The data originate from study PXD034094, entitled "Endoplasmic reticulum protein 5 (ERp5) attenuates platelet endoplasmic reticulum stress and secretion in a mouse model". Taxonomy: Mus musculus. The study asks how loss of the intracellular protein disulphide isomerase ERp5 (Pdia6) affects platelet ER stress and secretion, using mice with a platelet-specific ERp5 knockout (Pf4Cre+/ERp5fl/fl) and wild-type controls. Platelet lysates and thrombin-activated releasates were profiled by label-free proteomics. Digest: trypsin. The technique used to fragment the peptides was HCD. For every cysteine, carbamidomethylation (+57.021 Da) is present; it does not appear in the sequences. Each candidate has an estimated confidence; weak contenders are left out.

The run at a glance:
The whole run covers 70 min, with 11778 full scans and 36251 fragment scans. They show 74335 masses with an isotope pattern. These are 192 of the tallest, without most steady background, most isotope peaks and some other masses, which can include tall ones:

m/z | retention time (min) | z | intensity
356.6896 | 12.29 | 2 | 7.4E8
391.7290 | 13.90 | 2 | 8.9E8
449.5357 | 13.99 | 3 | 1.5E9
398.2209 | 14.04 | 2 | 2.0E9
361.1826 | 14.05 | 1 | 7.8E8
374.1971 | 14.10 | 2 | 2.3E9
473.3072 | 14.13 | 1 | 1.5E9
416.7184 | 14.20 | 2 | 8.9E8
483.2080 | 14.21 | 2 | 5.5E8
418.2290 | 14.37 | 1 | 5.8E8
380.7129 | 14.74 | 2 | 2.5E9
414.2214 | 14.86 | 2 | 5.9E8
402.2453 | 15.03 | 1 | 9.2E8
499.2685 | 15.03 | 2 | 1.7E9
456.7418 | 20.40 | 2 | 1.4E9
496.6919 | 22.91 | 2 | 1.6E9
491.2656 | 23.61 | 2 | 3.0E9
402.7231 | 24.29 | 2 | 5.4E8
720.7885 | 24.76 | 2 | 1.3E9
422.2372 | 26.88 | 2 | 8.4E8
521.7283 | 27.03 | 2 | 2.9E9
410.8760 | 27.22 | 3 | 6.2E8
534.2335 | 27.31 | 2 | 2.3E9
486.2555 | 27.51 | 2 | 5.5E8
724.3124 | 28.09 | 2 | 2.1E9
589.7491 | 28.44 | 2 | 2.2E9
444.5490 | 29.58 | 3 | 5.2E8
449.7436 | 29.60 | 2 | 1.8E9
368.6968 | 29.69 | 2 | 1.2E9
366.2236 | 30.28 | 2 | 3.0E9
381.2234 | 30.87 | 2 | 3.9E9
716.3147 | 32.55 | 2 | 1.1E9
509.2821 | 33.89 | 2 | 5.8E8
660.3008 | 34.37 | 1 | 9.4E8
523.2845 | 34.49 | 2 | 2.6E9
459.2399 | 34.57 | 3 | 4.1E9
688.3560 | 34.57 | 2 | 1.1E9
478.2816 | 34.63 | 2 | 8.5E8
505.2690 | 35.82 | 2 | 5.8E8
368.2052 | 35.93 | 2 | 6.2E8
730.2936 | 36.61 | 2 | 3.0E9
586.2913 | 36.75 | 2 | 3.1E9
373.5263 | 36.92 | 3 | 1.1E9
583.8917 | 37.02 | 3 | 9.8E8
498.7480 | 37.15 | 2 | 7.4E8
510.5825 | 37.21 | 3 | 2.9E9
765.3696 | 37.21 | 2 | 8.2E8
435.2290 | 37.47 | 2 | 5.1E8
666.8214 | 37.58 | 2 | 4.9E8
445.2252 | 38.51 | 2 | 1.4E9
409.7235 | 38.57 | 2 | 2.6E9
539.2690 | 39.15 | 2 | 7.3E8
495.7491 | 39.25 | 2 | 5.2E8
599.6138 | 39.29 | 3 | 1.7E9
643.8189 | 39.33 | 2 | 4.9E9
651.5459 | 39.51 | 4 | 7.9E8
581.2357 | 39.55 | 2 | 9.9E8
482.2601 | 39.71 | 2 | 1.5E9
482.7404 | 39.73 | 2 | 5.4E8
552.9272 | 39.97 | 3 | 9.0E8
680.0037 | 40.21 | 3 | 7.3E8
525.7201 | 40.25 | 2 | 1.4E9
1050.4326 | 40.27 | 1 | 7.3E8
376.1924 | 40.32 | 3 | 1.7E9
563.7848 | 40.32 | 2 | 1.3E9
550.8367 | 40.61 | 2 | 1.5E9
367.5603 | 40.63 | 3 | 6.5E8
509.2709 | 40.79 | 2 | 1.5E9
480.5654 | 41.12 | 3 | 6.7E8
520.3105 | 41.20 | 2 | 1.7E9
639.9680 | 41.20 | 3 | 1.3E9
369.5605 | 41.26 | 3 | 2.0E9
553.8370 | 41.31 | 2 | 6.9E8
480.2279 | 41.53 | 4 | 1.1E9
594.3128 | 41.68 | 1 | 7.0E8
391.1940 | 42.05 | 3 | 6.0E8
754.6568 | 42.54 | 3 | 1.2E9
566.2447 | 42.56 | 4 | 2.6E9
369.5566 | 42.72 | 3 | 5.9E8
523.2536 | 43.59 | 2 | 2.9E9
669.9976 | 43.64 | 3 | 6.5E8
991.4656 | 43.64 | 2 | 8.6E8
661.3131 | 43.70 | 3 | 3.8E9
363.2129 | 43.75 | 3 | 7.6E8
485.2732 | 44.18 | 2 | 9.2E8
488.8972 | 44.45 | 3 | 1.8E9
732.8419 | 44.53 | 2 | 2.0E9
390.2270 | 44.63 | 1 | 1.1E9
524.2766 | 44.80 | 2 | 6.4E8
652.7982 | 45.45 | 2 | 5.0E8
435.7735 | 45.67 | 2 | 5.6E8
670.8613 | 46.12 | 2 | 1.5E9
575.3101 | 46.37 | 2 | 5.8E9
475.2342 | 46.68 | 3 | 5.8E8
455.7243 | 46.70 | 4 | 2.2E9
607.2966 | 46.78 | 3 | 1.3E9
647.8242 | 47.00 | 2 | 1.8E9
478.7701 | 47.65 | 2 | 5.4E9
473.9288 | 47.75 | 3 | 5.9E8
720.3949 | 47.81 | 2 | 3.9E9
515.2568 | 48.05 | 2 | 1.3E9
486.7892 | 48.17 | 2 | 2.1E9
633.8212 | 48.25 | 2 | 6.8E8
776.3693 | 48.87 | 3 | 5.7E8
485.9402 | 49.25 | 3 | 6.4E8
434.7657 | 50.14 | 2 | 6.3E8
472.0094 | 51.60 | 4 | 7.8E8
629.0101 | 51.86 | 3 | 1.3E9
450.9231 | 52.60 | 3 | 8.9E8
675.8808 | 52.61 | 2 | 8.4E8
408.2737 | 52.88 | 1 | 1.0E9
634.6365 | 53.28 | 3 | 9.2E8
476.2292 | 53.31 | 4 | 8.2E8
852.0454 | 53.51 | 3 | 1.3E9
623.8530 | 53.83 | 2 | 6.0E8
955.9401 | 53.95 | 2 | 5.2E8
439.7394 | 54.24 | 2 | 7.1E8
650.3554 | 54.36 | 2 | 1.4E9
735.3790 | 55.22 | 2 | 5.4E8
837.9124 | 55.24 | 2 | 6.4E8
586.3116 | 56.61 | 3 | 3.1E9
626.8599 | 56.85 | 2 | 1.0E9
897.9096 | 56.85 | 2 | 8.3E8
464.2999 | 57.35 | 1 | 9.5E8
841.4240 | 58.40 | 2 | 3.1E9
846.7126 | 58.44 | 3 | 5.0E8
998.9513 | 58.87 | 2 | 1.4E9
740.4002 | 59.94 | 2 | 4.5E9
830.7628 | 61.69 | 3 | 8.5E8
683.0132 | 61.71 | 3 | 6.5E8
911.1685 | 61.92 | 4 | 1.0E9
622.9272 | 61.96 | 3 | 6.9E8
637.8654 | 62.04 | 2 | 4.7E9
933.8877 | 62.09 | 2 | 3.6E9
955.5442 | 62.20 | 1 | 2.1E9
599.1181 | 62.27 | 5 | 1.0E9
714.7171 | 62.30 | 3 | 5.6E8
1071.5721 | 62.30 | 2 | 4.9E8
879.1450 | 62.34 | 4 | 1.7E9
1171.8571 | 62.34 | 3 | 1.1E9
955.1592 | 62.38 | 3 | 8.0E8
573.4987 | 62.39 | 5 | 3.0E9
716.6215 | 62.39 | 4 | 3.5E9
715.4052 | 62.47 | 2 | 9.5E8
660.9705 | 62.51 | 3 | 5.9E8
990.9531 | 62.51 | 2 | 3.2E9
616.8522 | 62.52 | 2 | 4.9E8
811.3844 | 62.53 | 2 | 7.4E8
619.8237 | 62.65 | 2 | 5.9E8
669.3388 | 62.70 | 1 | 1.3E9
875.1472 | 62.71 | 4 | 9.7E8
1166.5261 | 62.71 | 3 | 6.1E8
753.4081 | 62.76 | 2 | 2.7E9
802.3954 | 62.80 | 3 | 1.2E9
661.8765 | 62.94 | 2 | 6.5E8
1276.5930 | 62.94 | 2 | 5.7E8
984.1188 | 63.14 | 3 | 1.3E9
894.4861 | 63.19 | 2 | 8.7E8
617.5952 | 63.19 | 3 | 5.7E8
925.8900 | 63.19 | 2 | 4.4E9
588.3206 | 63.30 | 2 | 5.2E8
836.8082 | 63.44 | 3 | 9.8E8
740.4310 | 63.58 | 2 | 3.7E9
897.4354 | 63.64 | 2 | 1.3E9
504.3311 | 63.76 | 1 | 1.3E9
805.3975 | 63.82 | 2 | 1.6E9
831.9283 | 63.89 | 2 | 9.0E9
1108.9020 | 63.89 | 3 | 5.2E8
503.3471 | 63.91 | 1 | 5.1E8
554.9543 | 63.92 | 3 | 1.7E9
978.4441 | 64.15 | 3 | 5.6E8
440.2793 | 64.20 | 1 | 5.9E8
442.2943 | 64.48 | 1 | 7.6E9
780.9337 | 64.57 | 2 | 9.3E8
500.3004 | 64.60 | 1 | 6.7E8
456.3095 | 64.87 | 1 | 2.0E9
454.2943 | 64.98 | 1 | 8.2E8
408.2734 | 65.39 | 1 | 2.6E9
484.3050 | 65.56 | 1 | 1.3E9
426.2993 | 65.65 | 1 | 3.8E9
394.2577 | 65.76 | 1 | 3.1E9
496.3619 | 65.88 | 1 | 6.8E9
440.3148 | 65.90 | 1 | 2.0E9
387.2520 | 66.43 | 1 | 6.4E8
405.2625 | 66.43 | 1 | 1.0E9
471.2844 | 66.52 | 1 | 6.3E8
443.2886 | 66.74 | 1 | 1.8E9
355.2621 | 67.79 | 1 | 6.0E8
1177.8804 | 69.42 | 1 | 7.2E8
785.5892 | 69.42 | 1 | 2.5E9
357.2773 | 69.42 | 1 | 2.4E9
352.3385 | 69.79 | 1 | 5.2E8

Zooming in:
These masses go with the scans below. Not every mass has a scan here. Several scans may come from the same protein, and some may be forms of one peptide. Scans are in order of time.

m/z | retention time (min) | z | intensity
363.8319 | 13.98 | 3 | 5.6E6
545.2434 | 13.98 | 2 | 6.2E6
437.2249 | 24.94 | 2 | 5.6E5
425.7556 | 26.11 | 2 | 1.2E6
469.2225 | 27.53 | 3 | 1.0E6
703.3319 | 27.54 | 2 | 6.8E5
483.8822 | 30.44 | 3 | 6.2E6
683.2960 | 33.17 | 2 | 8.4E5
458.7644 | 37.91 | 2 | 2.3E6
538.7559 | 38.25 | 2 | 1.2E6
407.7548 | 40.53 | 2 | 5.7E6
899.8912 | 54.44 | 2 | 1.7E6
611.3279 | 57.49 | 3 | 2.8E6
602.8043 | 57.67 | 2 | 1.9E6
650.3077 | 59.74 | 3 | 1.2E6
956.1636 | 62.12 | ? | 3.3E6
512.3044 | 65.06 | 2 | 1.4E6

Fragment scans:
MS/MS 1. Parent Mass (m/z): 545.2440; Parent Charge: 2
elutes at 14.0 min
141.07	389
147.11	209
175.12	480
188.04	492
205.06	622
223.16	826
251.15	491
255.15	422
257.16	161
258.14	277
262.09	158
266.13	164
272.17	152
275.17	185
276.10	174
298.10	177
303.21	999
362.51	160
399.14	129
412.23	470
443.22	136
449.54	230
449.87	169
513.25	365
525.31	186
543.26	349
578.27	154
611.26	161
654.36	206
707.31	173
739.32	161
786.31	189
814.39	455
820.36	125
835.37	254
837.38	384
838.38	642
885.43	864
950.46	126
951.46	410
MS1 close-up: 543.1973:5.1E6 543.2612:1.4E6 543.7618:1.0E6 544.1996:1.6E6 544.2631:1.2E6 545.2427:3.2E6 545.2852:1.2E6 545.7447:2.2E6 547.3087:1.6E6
Ion assignments: 885.43: y7, 205.06: b2, 412.23: y3, 814.39: y6, 141.07: b2-CH4SO, 513.25: precursor-CH4SO++, 258.14: y2-NH3, 147.11: y1, 654.36: y5, 525.31: y4, 275.17: y2, 276.10: b3, 257.16: y2-H2O, 443.22: y7++
Rank 1: GM(ox)ACEIHQK (confidence 0.99)

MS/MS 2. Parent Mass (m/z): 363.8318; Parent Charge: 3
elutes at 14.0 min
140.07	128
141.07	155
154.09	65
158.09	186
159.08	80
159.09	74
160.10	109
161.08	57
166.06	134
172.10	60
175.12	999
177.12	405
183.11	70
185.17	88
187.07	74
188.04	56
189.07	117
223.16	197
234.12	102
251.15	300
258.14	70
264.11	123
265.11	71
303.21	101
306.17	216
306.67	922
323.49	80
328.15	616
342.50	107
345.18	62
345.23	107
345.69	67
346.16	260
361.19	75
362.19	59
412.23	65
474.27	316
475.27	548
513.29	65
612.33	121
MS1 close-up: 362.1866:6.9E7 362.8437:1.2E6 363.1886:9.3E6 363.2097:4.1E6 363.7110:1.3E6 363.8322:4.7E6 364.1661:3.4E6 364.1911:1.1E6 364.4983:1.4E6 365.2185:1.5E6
Ion assignments: 141.07: b2-CH4SO, 342.50: precursor-CH4SO+++, 258.14: y2-NH3, 412.23: y3
Rank 1: GM(ox)ACEIHQK (confidence 0.60) / none of these (confidence 0.40)

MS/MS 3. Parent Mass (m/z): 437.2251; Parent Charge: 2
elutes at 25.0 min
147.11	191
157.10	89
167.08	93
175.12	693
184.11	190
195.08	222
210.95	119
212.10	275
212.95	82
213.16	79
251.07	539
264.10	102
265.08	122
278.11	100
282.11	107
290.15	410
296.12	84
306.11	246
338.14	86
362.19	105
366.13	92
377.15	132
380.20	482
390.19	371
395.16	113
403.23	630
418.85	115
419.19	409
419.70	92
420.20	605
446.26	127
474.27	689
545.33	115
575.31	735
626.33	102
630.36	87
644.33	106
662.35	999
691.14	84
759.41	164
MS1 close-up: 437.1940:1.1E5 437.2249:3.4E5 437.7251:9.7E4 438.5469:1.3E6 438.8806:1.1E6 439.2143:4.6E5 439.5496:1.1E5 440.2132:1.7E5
Ion assignments: 662.35: y6, 575.31: y5, 175.12: y1, 474.27: y4, 403.23: y3, 380.20: y7++, 290.15: y2, 212.10: b2, 195.08: b2-NH3, 184.11: a2, 759.41: y7, 282.11: b3-NH3
Rank 1: NPSTALDR (confidence 0.99)

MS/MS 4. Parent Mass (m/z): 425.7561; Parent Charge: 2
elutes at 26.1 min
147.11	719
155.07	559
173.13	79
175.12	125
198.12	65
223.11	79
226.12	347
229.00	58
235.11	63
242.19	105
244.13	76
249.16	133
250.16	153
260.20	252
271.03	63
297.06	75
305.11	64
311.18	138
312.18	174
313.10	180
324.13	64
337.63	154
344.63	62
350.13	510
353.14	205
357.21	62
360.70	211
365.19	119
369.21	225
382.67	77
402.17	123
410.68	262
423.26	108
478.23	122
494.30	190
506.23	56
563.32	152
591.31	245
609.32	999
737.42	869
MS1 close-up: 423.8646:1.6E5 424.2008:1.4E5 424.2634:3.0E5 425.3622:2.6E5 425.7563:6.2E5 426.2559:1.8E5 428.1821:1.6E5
Ion assignments: 609.32: y5, 737.42: y6, 147.11: y1, 350.13: int DAY, 260.20: y2, 591.31: b5, 369.21: y6++, 360.70: y6-NH3++, 494.30: y4, 563.32: a5, 478.23: int KDAY, 423.26: y3, 242.19: b2, 244.13: int KD, 235.11: int AY, 357.21: b3
Rank 1: IKDAYIK (confidence 0.99)

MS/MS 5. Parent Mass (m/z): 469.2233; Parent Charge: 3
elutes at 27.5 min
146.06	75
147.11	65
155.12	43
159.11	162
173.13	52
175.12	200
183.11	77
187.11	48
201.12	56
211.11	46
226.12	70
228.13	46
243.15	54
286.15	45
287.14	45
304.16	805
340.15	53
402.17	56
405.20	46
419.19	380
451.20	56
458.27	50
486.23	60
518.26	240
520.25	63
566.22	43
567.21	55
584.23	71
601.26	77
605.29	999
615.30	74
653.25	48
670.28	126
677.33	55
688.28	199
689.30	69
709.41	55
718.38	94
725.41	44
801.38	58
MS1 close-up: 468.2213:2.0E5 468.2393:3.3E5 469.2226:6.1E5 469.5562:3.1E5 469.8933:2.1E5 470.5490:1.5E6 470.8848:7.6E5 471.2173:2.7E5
Ion assignments: 605.29: y5, 304.16: y2, 419.19: y3, 518.26: y4, 175.12: y1, 688.28: b6, 159.11: int SV-CO, 670.28: b6-H2O, 718.38: y6, 601.26: b5, 183.11: int SL-H2O, 584.23: b5-NH3, 226.12: b2-NH3, 486.23: b4, 801.38: b7, 201.12: int SL, 402.17: y3-NH3, 243.15: b2, 173.13: int SL-CO, 187.11: int SV, 286.15: y2-H2O, 287.14: y2-NH3
Rank 1: NKNEDSLSVDER (confidence 0.99)

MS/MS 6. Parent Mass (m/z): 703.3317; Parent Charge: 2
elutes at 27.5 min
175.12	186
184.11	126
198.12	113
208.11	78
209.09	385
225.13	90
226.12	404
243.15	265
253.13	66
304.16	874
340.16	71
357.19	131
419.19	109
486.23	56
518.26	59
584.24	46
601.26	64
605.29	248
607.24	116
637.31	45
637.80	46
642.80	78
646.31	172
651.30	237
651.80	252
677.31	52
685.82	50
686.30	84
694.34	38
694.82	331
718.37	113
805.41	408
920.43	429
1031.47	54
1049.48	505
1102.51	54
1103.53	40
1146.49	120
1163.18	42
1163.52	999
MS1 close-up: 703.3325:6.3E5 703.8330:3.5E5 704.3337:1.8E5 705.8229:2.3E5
Same neutral mass as scan 5, at another charge and at about the same time. Shared peaks include that scan's b4, b5, y1, y2, y3, y4, y5 and y6.
Ion assignments: 1163.52: y10, 304.16: y2, 1049.48: y9, 920.43: y8, 805.41: y7, 226.12: b2-NH3, 694.82: precursor-NH3++, 243.15: b2, 605.29: y5, 175.12: y1, 646.31: y11++, 357.19: b3, 1146.49: y10-NH3, 718.37: y6, 419.19: y3, 225.13: b2-H2O, 340.16: b3-NH3, 601.26: b5, 518.26: y4, 486.23: b4, 1102.51: b10, 1031.47: y9-H2O, 637.80: y11-NH3++, 637.31: y11-H2O++
Rank 1: NKNEDSLSVDER (confidence 0.99)

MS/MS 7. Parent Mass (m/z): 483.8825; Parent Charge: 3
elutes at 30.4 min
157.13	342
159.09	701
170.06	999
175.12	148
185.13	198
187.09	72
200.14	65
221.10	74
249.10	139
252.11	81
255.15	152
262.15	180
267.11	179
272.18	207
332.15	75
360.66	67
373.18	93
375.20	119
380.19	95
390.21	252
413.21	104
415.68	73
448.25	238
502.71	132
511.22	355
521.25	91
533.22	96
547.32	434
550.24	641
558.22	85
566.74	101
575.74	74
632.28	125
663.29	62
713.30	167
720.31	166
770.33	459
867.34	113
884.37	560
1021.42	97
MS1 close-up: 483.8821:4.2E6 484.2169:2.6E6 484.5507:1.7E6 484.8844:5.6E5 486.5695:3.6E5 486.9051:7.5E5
Ion assignments: 159.09: immonium W, 550.24: y4, 884.37: y7, 770.33: y6, 511.22: y8++, 390.21: y3, 272.18: a2, 262.15: y2, 267.11: y4-NH3++, 713.30: y5, 720.31: b6-NH3, 175.12: y1, 502.71: y8-NH3++, 632.28: y10++, 867.34: y7-NH3, 566.74: y9-H2O++, 1021.42: y8, 533.22: y4-NH3, 380.19: int IEH, 373.18: y3-NH3, 252.11: int HN, 332.15: b5-NH3++, 575.74: y9++, 360.66: b6-NH3++, 663.29: b5-NH3
Rank 1: WIEHNGYCQSR (confidence 0.99)

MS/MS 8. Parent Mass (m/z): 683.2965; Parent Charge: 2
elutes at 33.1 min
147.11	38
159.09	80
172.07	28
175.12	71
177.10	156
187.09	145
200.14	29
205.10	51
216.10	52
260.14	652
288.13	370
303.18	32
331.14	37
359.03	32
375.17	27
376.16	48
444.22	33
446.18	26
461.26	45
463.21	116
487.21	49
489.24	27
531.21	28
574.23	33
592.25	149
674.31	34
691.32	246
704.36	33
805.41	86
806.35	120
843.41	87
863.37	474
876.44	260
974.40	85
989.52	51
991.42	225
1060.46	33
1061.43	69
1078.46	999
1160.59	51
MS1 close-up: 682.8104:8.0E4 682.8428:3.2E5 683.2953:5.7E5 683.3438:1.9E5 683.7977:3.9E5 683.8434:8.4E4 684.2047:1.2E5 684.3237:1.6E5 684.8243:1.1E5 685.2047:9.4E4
Ion assignments: 1078.46: y9, 260.14: a2, 863.37: y7, 288.13: b2, 691.32: y5, 991.42: y8, 592.25: y4, 806.35: y6, 463.21: y3, 974.40: y8-NH3, 159.09: immonium W, 175.12: y1, 1061.43: y9-NH3, 216.10: int SQ, 487.21: y8-H2O++, 303.18: y2, 375.17: b3, 446.18: y3-NH3
Rank 1: TWSQGDVECQR (confidence 0.99)
Probably mixed in: GFGNIATNEDAKK (2+, m/z 682.84): 147.11: y1, 205.10: b2, 376.16: b4, 489.24: b5, 704.36: y6, 805.41: y7, 876.44: y8, 989.52: y9, 1160.59: y11

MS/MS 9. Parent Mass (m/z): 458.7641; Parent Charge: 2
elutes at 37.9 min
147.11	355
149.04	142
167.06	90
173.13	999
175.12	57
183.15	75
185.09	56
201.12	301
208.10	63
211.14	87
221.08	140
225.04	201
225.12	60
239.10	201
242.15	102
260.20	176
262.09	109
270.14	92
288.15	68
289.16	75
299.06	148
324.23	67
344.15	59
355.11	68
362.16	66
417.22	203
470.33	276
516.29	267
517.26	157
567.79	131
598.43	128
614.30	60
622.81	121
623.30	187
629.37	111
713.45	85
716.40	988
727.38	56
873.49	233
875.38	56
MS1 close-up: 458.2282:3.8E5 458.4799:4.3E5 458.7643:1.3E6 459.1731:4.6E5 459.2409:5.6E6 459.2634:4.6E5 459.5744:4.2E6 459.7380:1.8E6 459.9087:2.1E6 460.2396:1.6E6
Ion assignments: 173.13: a2, 716.40: y7, 201.12: b2, 516.29: y5, 417.22: y4, 629.37: y6, 270.14: b3-H2O, 289.16: y3, 288.15: b3, 175.12: y1
Rank 1: SISLVQGGR (confidence 0.99)

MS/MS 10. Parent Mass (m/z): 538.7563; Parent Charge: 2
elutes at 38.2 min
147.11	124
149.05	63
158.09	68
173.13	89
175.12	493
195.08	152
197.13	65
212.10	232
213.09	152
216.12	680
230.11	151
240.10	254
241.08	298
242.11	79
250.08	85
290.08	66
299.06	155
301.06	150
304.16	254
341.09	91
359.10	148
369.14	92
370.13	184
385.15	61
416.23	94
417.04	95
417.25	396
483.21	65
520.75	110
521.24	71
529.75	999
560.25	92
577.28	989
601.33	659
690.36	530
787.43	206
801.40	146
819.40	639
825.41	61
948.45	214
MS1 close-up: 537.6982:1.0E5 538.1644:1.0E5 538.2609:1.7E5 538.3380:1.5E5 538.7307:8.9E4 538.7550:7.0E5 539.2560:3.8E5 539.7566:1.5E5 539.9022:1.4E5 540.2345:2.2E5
Ion assignments: 529.75: precursor-H2O++, 577.28: y4, 819.40: y6, 690.36: y5, 175.12: y1, 417.25: y3, 241.08: b2-NH3, 304.16: y2, 240.10: b2-H2O, 948.45: y7, 370.13: b3-NH3, 230.11: a2, 801.40: y6-H2O, 369.14: b3-H2O, 560.25: y4-NH3, 158.09: y1-NH3, 483.21: b4-NH3
Rank 1: QEELCLER (confidence 0.99)

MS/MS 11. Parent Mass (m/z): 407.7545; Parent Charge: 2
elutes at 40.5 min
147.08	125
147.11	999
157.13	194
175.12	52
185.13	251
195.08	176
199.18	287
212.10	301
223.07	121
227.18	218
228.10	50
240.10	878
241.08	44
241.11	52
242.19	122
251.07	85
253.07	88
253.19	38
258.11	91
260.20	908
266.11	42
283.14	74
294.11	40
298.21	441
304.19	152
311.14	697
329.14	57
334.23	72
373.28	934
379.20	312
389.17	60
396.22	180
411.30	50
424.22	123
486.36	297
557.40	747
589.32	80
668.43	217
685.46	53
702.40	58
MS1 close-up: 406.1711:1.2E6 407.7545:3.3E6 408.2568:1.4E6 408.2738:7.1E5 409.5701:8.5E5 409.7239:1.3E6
Ion assignments: 147.11: y1, 373.28: y3, 260.20: y2, 240.10: b2-H2O, 557.40: y5, 311.14: b3-H2O, 298.21: int AIL, 486.36: y4, 199.18: int IL-CO, 185.13: int AI, 227.18: int IL, 668.43: y6-NH3, 157.13: int AI-CO, 424.22: b4-H2O, 242.19: y2-H2O, 258.11: b2, 329.14: b3, 685.46: y6, 411.30: int AILL, 241.08: b2-NH3
Rank 1: EQAILLK (confidence 0.99)

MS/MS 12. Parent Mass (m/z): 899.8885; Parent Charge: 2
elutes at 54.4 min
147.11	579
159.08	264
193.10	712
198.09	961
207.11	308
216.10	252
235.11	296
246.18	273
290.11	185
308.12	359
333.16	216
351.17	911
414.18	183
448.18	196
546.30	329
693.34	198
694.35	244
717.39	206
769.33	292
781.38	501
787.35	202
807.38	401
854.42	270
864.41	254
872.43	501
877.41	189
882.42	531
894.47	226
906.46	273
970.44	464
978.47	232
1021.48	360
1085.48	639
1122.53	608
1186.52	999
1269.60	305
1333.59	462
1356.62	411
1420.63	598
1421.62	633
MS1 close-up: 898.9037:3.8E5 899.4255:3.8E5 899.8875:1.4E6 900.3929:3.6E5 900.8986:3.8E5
Ion assignments: 1186.52: y9, 198.09: b3-H2O, 1085.48: y8, 1421.62: y11 isotope, 1122.53: y9-CH4SO, 1420.63: y11, 147.11: y1, 970.44: y7, 1333.59: y10, 1356.62: y11-CH4SO, 807.38: y6, 1021.48: y8-CH4SO, 308.12: int SGY, 546.30: y4, 1269.60: y10-CH4SO, 246.18: y2, 159.08: b2, 216.10: b3, 693.34: y5, 448.18: b5-H2O, 290.11: int SGY-H2O
Rank 1: ASGYSFTDYNM(ox)NWVK (confidence 0.99)

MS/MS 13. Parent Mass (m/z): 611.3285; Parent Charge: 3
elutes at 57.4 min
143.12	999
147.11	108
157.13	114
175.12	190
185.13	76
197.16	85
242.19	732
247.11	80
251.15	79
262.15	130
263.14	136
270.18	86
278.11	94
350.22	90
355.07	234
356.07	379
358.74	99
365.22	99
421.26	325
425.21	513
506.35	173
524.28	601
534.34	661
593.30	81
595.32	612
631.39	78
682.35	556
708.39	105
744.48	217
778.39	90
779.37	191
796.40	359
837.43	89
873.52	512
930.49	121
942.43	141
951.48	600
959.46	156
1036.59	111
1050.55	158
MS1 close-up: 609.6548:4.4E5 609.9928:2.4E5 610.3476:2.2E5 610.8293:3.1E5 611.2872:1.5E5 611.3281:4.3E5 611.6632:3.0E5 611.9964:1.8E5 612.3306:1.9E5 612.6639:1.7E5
Ion assignments: 534.34: b5, 595.32: y5, 524.28: y4, 682.35: y6, 425.21: y3, 873.52: b8, 796.40: y7, 421.26: b4, 744.48: b7, 779.37: y7-NH3, 175.12: y1, 506.35: a5, 959.46: y8, 942.43: y8-NH3, 263.14: int VY, 262.15: y2, 157.13: a2, 1036.59: b9, 278.11: int YN, 778.39: y7-H2O, 350.22: int LVH, 251.15: int HL, 631.39: b6, 185.13: b2
Rank 1: ALVHLPLEYNSAVYSR (confidence 0.99)

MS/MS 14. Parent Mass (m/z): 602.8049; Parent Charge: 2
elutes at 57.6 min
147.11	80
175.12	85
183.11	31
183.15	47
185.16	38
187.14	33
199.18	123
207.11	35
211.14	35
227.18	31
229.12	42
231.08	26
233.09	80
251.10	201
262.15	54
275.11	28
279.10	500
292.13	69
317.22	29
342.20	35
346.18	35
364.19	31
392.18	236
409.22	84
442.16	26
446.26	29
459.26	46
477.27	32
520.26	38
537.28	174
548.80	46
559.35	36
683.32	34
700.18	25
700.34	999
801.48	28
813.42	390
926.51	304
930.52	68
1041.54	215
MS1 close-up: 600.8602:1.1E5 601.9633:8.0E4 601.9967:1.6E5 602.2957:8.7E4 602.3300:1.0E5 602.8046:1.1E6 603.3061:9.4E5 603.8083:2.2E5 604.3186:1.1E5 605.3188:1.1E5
Ion assignments: 700.34: y5, 279.10: b2, 813.42: y6, 926.51: y7, 392.18: b3, 1041.54: y8, 251.10: a2, 537.28: y4, 199.18: int LI-CO, 175.12: y1, 409.22: y3, 292.13: int YQ, 262.15: y2, 229.12: int DL, 520.26: y4-NH3, 342.20: int DLI, 227.18: int LI, 364.19: a3
Rank 1: YDLIYQFSR (confidence 0.99)

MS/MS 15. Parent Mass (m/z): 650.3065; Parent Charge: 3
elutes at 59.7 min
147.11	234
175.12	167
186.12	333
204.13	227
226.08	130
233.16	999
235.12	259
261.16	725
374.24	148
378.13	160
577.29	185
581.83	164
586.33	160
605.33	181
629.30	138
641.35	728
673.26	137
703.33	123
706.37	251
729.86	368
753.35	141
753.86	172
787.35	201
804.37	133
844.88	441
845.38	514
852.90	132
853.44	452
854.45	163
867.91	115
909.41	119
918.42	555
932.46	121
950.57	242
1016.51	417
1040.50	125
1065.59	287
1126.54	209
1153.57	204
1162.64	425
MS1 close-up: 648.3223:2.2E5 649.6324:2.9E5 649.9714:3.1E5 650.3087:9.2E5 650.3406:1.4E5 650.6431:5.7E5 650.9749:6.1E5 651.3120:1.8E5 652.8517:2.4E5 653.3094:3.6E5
Ion assignments: 233.16: a2, 261.16: b2, 918.42: y17++, 845.38: b15++ isotope, 853.44: y9, 844.88: b15++, 1016.51: y10, 729.86: y14++, 186.12: y2-H2O, 706.37: y8, 147.11: y1, 204.13: y2, 1153.57: y11, 577.29: y11++, 605.33: y7, 378.13: int FDD, 374.24: y4, 909.41: y17-H2O++
Rank 1: IFDDFGTHYFTSGSLGGK (confidence 0.99)

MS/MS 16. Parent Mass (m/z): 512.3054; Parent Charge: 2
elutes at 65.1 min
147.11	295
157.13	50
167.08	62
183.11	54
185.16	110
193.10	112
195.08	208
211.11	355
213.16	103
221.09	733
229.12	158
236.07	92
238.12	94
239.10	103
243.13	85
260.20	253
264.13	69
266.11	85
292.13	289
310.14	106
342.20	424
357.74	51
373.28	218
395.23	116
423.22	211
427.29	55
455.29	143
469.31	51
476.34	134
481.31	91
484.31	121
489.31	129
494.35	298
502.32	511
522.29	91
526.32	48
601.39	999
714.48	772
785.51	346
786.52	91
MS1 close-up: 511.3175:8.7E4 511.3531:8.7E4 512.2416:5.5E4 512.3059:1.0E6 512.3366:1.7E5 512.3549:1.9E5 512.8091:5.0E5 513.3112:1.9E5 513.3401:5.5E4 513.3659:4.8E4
Ion assignments: -
Rank 1: no peptide assigned

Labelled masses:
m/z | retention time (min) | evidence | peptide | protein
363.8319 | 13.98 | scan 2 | GM(ox)ACEIHQK (uncertain) | C9, if the peptide is right
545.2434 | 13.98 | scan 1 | GM(ox)ACEIHQK | C9
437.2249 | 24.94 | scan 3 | NPSTALDR | Reg3b
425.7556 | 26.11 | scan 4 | IKDAYIK | C9
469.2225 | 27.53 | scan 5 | NKNEDSLSVDER | C6
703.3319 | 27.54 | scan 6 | NKNEDSLSVDER | C6
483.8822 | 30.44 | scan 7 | WIEHNGYCQSR | Rbp4
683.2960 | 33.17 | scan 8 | TWSQGDVECQR | C6
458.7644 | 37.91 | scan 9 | SISLVQGGR | C6
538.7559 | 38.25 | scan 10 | QEELCLER | Rbp4
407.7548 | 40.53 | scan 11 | EQAILLK | C9 (or a close relative)
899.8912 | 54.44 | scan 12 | ASGYSFTDYNM(ox)NWVK | Ighv1-39
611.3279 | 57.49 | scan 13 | ALVHLPLEYNSAVYSR | C6
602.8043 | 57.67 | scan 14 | YDLIYQFSR | C6
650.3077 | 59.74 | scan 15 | IFDDFGTHYFTSGSLGGK | C6
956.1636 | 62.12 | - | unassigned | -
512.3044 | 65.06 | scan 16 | unassigned | -

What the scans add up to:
- Scans 1, 4 and 11: 3 peptides of Complement component C9 (C9, P06683). These scans cover residues 437-443, 487-493 and 539-547 of its 548 residues. 1 of the peptides could also come from a close relative. Scan 2 may belong here too.
- Scans 5, 6, 8, 9, 13, 14 and 15: 6 peptides of Complement component C6 (C6, E9Q6D8). These scans cover residues 264-275, 341-383, 440-448 and 691-701 of its 934 residues.
- Scans 7 and 10: 2 peptides of Retinol-binding protein 4 (Rbp4, Q00724). These scans cover residues 174-181 and 185-195 of its 201 residues.